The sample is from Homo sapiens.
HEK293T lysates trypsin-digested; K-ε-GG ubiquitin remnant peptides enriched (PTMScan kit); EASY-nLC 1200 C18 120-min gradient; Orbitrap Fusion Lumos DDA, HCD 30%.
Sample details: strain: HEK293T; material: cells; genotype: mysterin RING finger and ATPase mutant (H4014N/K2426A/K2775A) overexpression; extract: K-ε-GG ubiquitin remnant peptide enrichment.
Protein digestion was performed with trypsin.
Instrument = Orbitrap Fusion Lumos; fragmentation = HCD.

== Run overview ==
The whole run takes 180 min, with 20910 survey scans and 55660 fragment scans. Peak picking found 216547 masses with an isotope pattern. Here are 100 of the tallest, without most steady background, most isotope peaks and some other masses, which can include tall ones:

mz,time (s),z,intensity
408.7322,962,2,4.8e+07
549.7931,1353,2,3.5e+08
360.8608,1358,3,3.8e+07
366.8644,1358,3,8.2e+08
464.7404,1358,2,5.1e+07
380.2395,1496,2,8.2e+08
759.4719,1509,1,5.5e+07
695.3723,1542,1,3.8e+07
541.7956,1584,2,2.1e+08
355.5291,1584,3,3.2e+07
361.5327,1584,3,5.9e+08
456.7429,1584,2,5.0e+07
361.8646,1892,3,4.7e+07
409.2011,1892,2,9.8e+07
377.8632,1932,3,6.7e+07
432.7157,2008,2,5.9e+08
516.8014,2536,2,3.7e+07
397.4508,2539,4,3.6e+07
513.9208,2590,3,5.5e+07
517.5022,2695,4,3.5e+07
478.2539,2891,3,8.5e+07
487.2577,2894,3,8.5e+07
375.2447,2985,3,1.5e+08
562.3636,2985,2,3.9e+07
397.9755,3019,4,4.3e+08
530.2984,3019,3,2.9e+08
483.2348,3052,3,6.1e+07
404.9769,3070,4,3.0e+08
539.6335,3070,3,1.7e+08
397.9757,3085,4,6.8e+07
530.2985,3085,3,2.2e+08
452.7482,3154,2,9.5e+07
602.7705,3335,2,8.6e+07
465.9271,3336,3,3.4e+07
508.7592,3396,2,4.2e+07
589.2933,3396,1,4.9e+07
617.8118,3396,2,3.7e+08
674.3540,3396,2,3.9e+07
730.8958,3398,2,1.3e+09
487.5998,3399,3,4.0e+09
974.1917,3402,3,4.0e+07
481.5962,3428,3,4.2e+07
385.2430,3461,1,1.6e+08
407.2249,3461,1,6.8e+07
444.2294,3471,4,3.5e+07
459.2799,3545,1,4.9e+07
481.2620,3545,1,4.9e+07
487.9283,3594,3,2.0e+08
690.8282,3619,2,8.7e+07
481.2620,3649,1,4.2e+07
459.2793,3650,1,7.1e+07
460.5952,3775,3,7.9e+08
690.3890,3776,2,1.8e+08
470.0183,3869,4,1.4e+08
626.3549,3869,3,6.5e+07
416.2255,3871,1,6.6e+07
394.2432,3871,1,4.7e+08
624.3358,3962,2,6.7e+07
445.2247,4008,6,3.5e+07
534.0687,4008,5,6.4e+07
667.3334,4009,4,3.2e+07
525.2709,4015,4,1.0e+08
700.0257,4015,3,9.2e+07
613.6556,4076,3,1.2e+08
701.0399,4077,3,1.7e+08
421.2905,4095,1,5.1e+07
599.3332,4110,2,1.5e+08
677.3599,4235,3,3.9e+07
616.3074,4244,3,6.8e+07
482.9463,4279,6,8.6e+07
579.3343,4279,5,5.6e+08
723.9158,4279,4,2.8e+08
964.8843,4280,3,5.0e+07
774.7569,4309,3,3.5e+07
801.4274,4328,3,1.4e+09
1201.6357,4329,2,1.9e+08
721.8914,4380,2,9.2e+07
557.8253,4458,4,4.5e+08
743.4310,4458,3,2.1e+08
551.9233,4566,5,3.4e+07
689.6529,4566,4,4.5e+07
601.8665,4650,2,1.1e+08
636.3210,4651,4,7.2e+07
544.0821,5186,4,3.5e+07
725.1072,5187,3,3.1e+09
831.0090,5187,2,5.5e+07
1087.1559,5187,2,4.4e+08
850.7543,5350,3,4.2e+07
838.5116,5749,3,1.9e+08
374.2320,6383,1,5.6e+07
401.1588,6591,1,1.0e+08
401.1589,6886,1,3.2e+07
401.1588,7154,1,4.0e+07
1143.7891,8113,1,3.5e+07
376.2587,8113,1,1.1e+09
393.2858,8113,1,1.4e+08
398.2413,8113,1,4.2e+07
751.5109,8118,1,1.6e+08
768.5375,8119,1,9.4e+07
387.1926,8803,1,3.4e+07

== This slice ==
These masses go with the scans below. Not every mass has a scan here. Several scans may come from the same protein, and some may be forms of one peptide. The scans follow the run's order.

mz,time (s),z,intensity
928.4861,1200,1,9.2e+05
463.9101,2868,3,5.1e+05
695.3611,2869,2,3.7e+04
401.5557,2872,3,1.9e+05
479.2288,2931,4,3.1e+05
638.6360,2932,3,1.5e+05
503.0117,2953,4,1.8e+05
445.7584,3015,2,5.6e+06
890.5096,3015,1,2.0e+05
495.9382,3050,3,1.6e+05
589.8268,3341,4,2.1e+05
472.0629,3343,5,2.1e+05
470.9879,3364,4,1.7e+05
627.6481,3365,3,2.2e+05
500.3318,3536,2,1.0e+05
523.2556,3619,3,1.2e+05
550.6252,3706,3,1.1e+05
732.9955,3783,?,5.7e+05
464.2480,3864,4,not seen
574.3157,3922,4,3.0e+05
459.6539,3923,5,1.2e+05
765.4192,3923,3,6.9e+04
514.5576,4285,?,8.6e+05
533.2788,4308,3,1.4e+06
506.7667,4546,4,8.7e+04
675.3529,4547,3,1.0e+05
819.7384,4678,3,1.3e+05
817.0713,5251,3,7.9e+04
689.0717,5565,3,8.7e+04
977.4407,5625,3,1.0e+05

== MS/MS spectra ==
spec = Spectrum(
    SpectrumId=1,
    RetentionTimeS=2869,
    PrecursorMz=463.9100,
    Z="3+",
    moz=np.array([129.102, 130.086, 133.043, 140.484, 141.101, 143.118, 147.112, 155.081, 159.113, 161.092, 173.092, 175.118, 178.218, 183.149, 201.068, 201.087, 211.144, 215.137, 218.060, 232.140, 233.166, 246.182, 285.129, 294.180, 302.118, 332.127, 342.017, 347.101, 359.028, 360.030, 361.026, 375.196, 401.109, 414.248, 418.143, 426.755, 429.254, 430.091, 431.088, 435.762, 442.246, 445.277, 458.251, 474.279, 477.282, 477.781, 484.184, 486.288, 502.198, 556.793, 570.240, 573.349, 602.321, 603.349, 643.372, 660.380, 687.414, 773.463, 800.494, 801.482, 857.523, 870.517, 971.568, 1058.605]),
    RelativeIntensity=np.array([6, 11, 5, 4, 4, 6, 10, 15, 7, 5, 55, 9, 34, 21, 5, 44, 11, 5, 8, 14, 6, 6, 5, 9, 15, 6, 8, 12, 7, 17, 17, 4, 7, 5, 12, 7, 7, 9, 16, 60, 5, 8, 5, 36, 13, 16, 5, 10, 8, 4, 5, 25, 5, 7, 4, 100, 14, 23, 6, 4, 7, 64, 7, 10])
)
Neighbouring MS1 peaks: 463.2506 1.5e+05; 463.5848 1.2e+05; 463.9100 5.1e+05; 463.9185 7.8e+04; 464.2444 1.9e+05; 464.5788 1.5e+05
Leading candidate: AEMSTPLSVK(+114.04)GR [almost certain]
Source protein: Receptor-interacting serine/threonine-protein kinase 1 (RIPK1, Q13546)
Peak annotations: 175.118 -> y1, 232.140 -> y2, 474.279 -> y3, 573.349 -> y4, 660.380 -> y5, 773.463 -> y6, 870.517 -> y7, 435.762 -> y7++, 971.568 -> y8, 486.288 -> y8++, 1058.605 -> y9, 201.087 -> b2, 332.127 -> b3, 426.755 -> y7-H2O++, 477.282 -> y8-H2O++, 502.198 -> b5-H2O, 173.092 -> a2, 183.149 -> PL-CO internal, 211.144 -> PL internal

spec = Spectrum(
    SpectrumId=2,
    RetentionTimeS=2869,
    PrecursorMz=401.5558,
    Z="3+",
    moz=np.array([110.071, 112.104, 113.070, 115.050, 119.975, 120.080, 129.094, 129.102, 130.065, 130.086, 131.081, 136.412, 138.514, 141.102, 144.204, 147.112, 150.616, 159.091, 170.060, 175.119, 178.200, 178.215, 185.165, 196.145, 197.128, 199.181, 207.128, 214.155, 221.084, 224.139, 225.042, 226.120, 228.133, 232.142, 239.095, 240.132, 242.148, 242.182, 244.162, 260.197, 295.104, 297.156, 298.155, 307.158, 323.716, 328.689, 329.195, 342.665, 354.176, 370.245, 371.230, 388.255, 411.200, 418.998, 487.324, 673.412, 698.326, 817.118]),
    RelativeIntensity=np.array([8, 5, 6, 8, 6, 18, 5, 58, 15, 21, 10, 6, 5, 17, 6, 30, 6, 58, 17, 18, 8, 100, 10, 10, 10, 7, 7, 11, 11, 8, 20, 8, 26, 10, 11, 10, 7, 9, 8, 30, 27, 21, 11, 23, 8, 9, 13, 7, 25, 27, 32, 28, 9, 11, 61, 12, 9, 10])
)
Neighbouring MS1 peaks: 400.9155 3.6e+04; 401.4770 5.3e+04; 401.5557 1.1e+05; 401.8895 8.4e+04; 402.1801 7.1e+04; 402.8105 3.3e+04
Leading candidate: EK(+114.04)GTWVQLK [almost certain]
Source protein: Large ribosomal subunit protein eL21 (RPL21, P46778)
Peak annotations: 147.112 -> y1, 260.197 -> y2, 388.255 -> y3, 487.324 -> y4, 244.162 -> y4++, 129.102 -> y1-H2O, 130.086 -> y1-NH3, 370.245 -> y3-H2O, 371.230 -> y3-NH3, 328.689 -> y5-NH3++, 354.176 -> b2-H2O, 411.200 -> b3-H2O, 698.326 -> b5-H2O, 159.091 -> imm. W

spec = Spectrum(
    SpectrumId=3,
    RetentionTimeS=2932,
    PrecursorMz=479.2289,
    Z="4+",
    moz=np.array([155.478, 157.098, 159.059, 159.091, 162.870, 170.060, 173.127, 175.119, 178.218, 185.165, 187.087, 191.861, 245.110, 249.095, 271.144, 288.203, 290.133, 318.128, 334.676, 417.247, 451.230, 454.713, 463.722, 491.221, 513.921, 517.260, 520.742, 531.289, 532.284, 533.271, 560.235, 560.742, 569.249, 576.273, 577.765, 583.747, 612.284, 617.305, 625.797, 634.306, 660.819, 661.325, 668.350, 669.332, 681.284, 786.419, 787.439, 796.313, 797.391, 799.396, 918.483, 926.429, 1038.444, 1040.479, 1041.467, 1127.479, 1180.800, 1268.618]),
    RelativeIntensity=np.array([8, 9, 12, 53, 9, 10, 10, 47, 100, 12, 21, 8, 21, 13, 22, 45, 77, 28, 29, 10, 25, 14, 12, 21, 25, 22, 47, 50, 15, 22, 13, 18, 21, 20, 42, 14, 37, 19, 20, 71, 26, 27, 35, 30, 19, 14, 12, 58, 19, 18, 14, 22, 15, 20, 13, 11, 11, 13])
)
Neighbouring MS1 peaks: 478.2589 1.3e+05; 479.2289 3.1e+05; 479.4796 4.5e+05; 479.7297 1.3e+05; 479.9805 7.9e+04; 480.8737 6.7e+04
Leading candidate: MWSK(+114.04)LNNEEHNELR [almost certain]
Source protein: Receptor-interacting serine/threonine-protein kinase 1 (RIPK1, Q13546)
Peak annotations: 175.119 -> y1, 288.203 -> y2, 417.247 -> y3, 531.289 -> y4, 668.350 -> y5, 334.676 -> y5++, 797.391 -> y6, 926.429 -> y7, 463.722 -> y7++, 1040.479 -> y8, 520.742 -> y8++, 577.765 -> y9++, 634.306 -> y10++, 318.128 -> b2, 454.713 -> y7-H2O++, 569.249 -> y9-NH3++, 625.797 -> y10-NH3++, 290.133 -> a2, 159.091 -> imm. W

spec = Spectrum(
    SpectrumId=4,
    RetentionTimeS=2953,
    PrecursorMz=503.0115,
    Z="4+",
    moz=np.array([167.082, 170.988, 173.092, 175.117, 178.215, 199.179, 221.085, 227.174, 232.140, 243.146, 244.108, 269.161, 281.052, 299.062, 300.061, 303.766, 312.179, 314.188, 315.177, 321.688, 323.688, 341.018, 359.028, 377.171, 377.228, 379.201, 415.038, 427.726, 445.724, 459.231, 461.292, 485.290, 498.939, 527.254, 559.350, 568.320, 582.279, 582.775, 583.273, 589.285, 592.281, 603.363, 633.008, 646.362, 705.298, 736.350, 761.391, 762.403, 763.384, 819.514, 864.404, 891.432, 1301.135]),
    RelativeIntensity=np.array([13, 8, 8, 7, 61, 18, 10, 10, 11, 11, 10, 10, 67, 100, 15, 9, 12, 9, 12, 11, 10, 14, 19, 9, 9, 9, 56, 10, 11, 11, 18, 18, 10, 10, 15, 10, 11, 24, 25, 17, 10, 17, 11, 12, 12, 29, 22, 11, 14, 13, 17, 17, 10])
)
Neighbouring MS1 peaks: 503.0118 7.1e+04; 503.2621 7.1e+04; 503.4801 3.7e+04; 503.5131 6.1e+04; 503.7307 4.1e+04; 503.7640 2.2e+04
Leading candidate: KGWLTK(+114.04)QYEDGQWKK [more likely than not] or K(+114.04)GWLTKQYEDGQWKK [less likely]
Positional isomers that this scan does not fully resolve.
Source protein: Myosin phosphatase Rho-interacting protein (MPRIP, Q6WCQ1)
Peak annotations under the best match: 461.292 -> y3, 646.362 -> y5, 323.688 -> y5++, 761.391 -> y6, 445.724 -> y7++, 527.254 -> y8++, 485.290 -> b4, 243.146 -> b4++, 315.177 -> y5-NH3++, 582.279 -> y9-H2O++, 582.775 -> y9-NH3++, 568.320 -> b5-H2O, 583.273 -> y9-NH3++ iso1

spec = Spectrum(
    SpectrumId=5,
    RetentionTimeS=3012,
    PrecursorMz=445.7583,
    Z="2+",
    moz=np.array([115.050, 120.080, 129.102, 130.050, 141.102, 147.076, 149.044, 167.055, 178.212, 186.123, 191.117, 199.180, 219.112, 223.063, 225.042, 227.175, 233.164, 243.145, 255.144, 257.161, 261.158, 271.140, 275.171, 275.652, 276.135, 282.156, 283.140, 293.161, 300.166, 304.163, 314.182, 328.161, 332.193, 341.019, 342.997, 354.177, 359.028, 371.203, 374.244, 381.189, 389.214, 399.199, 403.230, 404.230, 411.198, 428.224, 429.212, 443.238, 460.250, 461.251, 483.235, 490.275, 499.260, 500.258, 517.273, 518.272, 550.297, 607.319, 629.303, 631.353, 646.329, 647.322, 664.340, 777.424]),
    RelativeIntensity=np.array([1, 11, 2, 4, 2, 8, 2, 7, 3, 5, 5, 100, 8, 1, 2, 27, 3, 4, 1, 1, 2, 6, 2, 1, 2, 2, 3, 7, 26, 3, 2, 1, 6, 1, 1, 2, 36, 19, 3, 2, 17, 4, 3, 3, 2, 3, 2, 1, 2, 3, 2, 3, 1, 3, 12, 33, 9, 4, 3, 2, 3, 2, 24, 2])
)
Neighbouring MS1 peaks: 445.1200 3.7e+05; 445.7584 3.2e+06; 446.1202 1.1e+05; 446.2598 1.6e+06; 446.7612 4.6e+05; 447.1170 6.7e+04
Leading candidate: ILFQNQK [highly likely]
Source protein: Low-density lipoprotein receptor-related protein 1B (LRP1B, Q9NZR2)
Peak annotations: 275.171 -> y2, 389.214 -> y3, 517.273 -> y4, 664.340 -> y5, 777.424 -> y6, 227.175 -> b2, 374.244 -> b3, 129.102 -> y1-H2O, 257.161 -> y2-H2O, 371.203 -> y3-H2O, 499.260 -> y4-H2O, 199.180 -> a2, 233.164 -> LF-CO internal, 261.158 -> LF internal, 276.135 -> FQ internal, 120.080 -> imm. F

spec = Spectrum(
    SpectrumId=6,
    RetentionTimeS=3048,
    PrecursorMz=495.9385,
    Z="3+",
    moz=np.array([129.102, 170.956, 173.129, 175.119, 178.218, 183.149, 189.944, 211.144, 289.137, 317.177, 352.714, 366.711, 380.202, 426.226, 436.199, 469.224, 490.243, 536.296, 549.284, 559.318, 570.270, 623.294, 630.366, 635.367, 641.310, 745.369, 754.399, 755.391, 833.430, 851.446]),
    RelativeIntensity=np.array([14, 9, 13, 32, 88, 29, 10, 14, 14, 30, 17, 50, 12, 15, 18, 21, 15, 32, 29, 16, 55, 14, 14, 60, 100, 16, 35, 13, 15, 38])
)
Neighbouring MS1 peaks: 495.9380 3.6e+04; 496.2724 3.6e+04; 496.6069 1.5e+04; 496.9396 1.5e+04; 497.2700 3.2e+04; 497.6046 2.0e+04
Leading candidate: K(+114.04)HGVVPLATYMR [almost certain]
Source protein: Large ribosomal subunit protein eL21 (RPL21, P46778)
Peak annotations: 175.119 -> y1, 469.224 -> y3, 570.270 -> y4, 641.310 -> y5, 754.399 -> y6, 851.446 -> y7, 426.226 -> y7++, 380.202 -> b2, 536.296 -> b4, 635.367 -> b5, 366.711 -> b6++, 289.137 -> y2-NH3, 623.294 -> y5-H2O, 833.430 -> y7-H2O, 183.149 -> PL-CO internal, 211.144 -> PL internal

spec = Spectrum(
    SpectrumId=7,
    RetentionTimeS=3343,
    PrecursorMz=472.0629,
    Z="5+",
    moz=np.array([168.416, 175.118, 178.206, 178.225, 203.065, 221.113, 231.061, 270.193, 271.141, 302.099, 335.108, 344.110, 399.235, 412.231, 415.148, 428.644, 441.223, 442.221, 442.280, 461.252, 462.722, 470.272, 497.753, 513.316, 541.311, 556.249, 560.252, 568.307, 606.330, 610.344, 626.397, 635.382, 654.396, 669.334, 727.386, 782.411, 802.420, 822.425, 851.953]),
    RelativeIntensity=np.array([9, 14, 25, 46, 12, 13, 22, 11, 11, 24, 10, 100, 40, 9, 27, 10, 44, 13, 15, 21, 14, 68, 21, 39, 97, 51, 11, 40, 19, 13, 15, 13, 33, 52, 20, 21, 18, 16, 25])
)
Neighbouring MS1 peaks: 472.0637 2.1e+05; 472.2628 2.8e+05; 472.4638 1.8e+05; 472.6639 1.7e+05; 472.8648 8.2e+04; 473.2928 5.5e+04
Leading candidate: RLEAALVK(+114.04)RPNPDILDHER [almost certain]
Source protein: Serine/arginine repetitive matrix protein 2 (SRRM2, Q9UQ35)
Peak annotations: 175.118 -> y1, 441.223 -> y3, 221.113 -> y3++, 556.249 -> y4, 669.334 -> y5, 782.411 -> y6, 497.753 -> y8++, 802.420 -> y12++, 851.953 -> y13++, 568.307 -> y13+++, 270.193 -> b2, 399.235 -> b3, 470.272 -> b4, 541.311 -> b5, 654.396 -> b6, 442.280 -> a4, 513.316 -> a5, 626.397 -> a6, 610.344 -> K(+114.04)RPN internal

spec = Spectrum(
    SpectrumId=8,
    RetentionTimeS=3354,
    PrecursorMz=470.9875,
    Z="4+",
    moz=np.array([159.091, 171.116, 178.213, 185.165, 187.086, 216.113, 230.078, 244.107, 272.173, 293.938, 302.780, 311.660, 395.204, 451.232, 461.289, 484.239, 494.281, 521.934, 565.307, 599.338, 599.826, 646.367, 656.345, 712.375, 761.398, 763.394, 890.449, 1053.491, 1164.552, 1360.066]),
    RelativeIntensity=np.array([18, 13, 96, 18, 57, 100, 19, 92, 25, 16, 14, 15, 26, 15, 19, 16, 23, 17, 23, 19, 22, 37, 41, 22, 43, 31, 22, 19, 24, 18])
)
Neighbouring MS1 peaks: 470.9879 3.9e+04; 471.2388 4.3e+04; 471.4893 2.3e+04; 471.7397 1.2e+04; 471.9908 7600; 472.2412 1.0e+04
Leading candidate: GWLTK(+114.04)QYEDGQWKK [highly likely]
Source protein: Myosin phosphatase Rho-interacting protein (MPRIP, Q6WCQ1)
Peak annotations: 461.289 -> y3, 646.367 -> y5, 761.398 -> y6, 890.449 -> y7, 1053.491 -> y8, 244.107 -> b2, 1164.552 -> y9-NH3, 216.113 -> a2, 159.091 -> imm. W

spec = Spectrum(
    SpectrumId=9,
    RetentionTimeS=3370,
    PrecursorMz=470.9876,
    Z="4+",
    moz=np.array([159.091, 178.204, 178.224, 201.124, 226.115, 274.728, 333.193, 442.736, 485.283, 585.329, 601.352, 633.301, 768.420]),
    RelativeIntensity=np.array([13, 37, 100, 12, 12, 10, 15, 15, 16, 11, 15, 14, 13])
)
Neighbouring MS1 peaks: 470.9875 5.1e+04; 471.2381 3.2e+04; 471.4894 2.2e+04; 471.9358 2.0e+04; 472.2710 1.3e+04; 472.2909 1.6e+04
Leading candidate: KGWLTK(+114.04)QYEDGQWK [about even] or K(+114.04)GWLTKQYEDGQWK [less likely]
Positional isomers that this scan does not fully resolve.
Source protein: Myosin phosphatase Rho-interacting protein (MPRIP, Q6WCQ1), if the peptide is right
Peak annotations under the best match: 333.193 -> y2, 633.301 -> y5, 485.283 -> b4, 159.091 -> imm. W

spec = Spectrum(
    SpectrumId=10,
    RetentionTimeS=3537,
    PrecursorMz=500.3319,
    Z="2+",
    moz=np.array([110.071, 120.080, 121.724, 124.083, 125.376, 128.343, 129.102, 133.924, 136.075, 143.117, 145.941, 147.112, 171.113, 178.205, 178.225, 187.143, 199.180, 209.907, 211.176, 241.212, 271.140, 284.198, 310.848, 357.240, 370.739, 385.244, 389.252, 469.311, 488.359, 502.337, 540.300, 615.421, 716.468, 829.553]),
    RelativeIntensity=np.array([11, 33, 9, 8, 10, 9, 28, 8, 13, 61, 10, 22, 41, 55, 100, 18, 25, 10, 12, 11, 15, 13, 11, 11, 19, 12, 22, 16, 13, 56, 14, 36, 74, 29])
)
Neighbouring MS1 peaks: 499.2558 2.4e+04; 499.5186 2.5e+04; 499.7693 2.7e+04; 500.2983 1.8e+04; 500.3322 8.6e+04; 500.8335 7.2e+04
Leading candidate: GLLTILK(+114.04)K [almost certain]
Source protein: ADP-ribosylation factor-like protein 2 (ARL2, P36404)
Peak annotations: 147.112 -> y1, 389.252 -> y2, 502.337 -> y3, 615.421 -> y4, 716.468 -> y5, 829.553 -> y6, 171.113 -> b2, 284.198 -> b3, 385.244 -> b4, 129.102 -> y1-H2O, 143.117 -> a2, 469.311 -> ILK(+114.04) internal

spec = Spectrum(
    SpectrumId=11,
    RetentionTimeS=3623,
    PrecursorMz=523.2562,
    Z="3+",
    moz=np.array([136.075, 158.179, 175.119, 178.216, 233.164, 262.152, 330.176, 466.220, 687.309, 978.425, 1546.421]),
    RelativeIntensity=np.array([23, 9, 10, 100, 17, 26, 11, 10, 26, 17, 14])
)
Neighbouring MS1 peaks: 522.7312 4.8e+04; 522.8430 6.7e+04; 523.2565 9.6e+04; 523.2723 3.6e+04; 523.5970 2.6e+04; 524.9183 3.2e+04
Leading candidate: LFSK(+114.04)YQYFDSR [highly likely]
Source protein: Transmembrane protein 18 (TMEM18, Q96B42)
Peak annotations: 175.119 -> y1, 262.152 -> y2, 687.309 -> y5, 978.425 -> y7, 330.176 -> b3-H2O, 233.164 -> a2, 136.075 -> imm. Y

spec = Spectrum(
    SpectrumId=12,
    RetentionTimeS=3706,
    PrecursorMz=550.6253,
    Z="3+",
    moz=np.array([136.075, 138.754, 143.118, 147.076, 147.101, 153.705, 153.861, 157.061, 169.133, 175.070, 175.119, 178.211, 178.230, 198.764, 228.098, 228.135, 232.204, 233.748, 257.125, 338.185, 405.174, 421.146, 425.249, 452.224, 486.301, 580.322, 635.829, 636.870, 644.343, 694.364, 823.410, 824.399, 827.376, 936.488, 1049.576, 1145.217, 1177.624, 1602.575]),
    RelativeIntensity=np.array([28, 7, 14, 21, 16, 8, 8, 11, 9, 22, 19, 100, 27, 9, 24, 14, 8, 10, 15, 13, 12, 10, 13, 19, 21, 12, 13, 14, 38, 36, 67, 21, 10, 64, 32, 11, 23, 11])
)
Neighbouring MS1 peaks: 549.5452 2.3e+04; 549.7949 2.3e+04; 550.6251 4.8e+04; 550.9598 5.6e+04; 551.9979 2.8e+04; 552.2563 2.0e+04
Leading candidate: SSAVQQLLEK(+114.04)NYR [almost certain]
Source protein: Dimethyladenosine transferase (DIMT1, Q9UNQ2)
Peak annotations: 175.119 -> y1, 338.185 -> y2, 452.224 -> y3, 694.364 -> y4, 823.410 -> y5, 936.488 -> y6, 1049.576 -> y7, 1177.624 -> y8, 175.070 -> b2, 580.322 -> y8-H2O++, 644.343 -> y9-H2O++, 157.061 -> b2-H2O, 228.098 -> b3-H2O, 147.076 -> a2, 228.135 -> VQ internal, 257.125 -> QQ internal, 136.075 -> imm. Y

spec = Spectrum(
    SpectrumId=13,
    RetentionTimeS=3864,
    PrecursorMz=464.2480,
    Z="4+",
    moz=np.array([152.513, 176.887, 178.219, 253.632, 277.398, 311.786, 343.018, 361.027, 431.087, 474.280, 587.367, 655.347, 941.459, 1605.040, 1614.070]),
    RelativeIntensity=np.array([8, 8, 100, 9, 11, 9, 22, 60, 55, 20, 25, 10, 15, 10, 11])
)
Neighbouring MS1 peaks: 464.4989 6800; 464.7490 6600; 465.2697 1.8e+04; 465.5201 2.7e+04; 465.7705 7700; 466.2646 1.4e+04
Leading candidate: AEEHNIVFMPVIGK(+114.04)R [about even]
Source protein: Tuftelin-interacting protein 11 (TFIP11, Q9UBB9), if the peptide is right
Peak annotations: 474.280 -> y3, 587.367 -> y4

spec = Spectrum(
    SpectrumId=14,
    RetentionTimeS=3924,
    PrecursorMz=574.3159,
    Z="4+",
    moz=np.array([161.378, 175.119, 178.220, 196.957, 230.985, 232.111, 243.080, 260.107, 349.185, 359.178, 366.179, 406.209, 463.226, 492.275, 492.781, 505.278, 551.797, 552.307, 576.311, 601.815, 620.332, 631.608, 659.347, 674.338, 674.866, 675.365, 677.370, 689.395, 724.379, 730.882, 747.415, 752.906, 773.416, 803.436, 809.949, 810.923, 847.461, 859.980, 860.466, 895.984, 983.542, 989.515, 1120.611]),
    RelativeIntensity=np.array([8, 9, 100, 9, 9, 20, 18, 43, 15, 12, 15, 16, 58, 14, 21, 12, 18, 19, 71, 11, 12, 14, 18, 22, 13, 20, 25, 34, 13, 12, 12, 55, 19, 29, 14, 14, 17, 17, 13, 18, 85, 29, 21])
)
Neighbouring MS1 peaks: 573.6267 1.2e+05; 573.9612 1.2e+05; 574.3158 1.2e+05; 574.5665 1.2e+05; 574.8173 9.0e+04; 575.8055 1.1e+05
Leading candidate: K(+114.04)YVATLGVEVHPLVFHTNR [almost certain]
Source protein: GTP-binding nuclear protein Ran (RAN, P62826)
Peak annotations: 175.119 -> y1, 674.338 -> y5, 773.416 -> y6, 983.542 -> y8, 492.275 -> y8++, 1120.611 -> y9, 674.866 -> y11++, 752.906 -> y13++, 859.980 -> y15++, 406.209 -> b2, 505.278 -> b3, 576.311 -> b4, 677.370 -> b5, 847.461 -> b7, 551.797 -> y9-H2O++, 601.815 -> y10-NH3++, 659.347 -> b5-H2O, 366.179 -> EVH internal, 675.365 -> y11++ iso1

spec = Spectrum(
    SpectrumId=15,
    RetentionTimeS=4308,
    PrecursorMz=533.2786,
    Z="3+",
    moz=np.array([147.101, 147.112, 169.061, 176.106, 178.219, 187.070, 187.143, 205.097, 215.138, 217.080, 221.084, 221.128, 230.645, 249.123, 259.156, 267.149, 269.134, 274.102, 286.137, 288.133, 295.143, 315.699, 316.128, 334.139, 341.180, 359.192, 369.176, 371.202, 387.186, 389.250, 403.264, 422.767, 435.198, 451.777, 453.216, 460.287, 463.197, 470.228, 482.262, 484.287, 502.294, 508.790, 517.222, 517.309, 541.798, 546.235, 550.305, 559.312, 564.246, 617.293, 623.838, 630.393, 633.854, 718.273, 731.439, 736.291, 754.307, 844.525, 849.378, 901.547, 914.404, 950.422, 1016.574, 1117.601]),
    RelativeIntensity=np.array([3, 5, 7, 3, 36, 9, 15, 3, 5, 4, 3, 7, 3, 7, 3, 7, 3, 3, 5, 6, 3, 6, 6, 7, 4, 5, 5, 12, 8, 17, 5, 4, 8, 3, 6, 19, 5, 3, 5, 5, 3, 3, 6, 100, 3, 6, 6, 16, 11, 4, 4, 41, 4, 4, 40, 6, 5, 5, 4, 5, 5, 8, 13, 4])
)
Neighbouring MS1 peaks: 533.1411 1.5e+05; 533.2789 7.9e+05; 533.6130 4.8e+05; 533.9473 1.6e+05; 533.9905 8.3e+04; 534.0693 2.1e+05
Leading candidate: LFKQEKK(+114.04)M(+15.99)QC(+57.02)K [about even] or LFKQEK(+114.04)KM(+15.99)QC(+57.02)K [less likely]
Positional isomers that this scan does not fully resolve.
Source protein: Interleukin-1 receptor-associated kinase 3 (IRAK3, Q9Y616), if the peptide is right
Peak annotations under the best match: 147.112 -> y1, 435.198 -> y3, 389.250 -> b3, 517.309 -> b4, 259.156 -> b4++, 1016.574 -> b7, 508.790 -> b7++

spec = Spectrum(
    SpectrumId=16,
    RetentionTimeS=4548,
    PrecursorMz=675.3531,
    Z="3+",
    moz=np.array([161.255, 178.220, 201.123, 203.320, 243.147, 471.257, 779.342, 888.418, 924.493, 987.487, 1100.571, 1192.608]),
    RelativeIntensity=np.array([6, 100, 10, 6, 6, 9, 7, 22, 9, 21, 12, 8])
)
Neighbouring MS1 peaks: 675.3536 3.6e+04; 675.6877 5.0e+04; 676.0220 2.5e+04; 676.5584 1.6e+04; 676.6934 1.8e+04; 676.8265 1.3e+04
Leading candidate: DLK(+114.04)PENILVDNDFHIK [highly likely]
Source protein: Receptor-interacting serine/threonine-protein kinase 1 (RIPK1, Q13546)
Peak annotations: 888.418 -> y7, 987.487 -> y8, 1100.571 -> y9, 471.257 -> b3, 201.123 -> a2

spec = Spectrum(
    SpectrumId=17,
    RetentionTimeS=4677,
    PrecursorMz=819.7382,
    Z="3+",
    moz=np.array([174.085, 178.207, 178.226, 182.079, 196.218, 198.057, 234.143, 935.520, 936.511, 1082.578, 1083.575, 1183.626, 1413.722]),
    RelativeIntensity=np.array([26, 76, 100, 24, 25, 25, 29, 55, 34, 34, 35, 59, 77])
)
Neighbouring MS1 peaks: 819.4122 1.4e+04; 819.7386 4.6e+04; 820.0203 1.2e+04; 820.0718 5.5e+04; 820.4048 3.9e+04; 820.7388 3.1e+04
Leading candidate: NSEGEATELITETFTSK(+114.04)SAISK [about even]
Source protein: General transcription and DNA repair factor IIH helicase/translocase subunit XPB (ERCC3, P19447), if the peptide is right
Peak annotations: 234.143 -> y2, 1082.578 -> y9, 1183.626 -> y10, 1413.722 -> y12, 174.085 -> a2, 1083.575 -> y9 iso1

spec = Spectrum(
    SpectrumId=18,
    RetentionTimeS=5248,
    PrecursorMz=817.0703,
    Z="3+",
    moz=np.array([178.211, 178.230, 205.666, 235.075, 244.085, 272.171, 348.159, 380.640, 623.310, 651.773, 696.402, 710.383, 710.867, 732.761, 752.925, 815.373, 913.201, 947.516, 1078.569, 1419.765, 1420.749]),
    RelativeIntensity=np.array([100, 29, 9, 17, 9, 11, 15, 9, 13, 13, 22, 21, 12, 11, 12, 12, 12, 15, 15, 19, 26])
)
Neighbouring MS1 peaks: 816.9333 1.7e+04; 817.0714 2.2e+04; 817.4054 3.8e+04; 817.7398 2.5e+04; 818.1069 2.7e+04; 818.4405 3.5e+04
Leading candidate: M(+15.99)SLFYAEATPMLK(+114.04)TLSDATTK [about even]
Source protein: CYFIP-related Rac1 interactor B (CYRIB, Q9NUQ9), if the peptide is right
Peak annotations: 1078.569 -> y9, 1419.765 -> y12, 710.383 -> y12++, 235.075 -> b2, 348.159 -> b3

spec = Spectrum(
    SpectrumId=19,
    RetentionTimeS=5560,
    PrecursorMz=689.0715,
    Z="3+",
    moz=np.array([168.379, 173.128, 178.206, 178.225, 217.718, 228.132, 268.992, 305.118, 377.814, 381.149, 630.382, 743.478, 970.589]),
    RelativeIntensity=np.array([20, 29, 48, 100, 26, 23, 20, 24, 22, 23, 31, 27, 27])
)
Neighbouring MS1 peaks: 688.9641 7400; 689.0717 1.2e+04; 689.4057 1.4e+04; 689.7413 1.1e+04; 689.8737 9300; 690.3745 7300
Leading candidate: VQGTPVASK(+114.04)LQVLVGDVLK [about even]
Source protein: Dimethyladenosine transferase (DIMT1, Q9UNQ2), if the peptide is right
Peak annotations: 630.382 -> y6, 743.478 -> y7, 970.589 -> y9, 228.132 -> b2

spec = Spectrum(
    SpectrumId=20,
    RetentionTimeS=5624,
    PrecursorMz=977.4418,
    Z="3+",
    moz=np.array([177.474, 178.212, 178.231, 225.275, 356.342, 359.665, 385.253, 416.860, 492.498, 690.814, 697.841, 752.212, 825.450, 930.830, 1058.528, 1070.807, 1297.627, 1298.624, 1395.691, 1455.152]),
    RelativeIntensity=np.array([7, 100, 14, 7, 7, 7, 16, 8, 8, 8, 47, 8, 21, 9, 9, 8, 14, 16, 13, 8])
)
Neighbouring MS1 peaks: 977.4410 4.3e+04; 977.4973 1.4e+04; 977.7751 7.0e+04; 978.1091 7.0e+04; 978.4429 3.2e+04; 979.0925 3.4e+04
Leading candidate: none found

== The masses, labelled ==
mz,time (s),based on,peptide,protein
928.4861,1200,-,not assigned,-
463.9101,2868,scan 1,AEMSTPLSVK(+114.04)GR,RIPK1
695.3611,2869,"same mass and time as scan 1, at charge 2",AEMSTPLSVK(+114.04)GR,RIPK1
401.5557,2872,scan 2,EK(+114.04)GTWVQLK,RPL21
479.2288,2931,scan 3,MWSK(+114.04)LNNEEHNELR,RIPK1
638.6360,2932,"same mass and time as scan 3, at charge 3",MWSK(+114.04)LNNEEHNELR,RIPK1
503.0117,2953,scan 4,KGWLTK(+114.04)QYEDGQWKK (site uncertain),MPRIP
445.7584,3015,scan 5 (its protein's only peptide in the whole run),ILFQNQK,LRP1B (rests on one peptide)
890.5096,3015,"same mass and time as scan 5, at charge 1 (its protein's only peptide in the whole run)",ILFQNQK,LRP1B (rests on one peptide)
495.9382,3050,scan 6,K(+114.04)HGVVPLATYMR,RPL21
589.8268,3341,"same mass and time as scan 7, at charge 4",RLEAALVK(+114.04)RPNPDILDHER,SRRM2
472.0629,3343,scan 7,RLEAALVK(+114.04)RPNPDILDHER,SRRM2
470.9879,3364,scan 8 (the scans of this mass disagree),GWLTK(+114.04)QYEDGQWKK,MPRIP
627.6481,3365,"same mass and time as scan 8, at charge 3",GWLTK(+114.04)QYEDGQWKK,MPRIP
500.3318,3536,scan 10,GLLTILK(+114.04)K,ARL2
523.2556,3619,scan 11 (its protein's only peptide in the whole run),LFSK(+114.04)YQYFDSR,TMEM18 (rests on one peptide)
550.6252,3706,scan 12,SSAVQQLLEK(+114.04)NYR,DIMT1
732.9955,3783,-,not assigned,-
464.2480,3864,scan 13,AEEHNIVFMPVIGK(+114.04)R (uncertain),"TFIP11, if the peptide is right"
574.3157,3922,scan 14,K(+114.04)YVATLGVEVHPLVFHTNR,RAN
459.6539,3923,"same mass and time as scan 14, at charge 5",K(+114.04)YVATLGVEVHPLVFHTNR,RAN
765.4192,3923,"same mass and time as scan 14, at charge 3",K(+114.04)YVATLGVEVHPLVFHTNR,RAN
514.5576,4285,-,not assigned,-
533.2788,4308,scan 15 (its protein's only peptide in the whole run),LFKQEKK(+114.04)M(+15.99)QC(+57.02)K (only a guess),"IRAK3, if the peptide is right (rests on one peptide)"
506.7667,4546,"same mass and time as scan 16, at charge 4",DLK(+114.04)PENILVDNDFHIK,RIPK1
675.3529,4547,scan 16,DLK(+114.04)PENILVDNDFHIK,RIPK1
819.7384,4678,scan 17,NSEGEATELITETFTSK(+114.04)SAISK (uncertain),"ERCC3, if the peptide is right"
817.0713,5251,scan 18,M(+15.99)SLFYAEATPMLK(+114.04)TLSDATTK (uncertain),"CYRIB, if the peptide is right"
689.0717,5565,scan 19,VQGTPVASK(+114.04)LQVLVGDVLK (uncertain),"DIMT1, if the peptide is right"
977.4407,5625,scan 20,not assigned,-

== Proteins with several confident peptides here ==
- Scans 1, 3 and 16: 3 peptides of Receptor-interacting serine/threonine-protein kinase 1 (RIPK1, Q13546). These scans cover residues 106-117, 138-153 and 164-177 of its 671 residues.
- Scans 2 and 6: 2 peptides of Large ribosomal subunit protein eL21 (RPL21, P46778). These scans cover residues 21-32 and 121-129 of its 160 residues.
- Scans 4 and 8: 2 peptides of Myosin phosphatase Rho-interacting protein (MPRIP, Q6WCQ1). These scans cover residues 391-405 of its 1025 residues. Scan 9 may belong here too.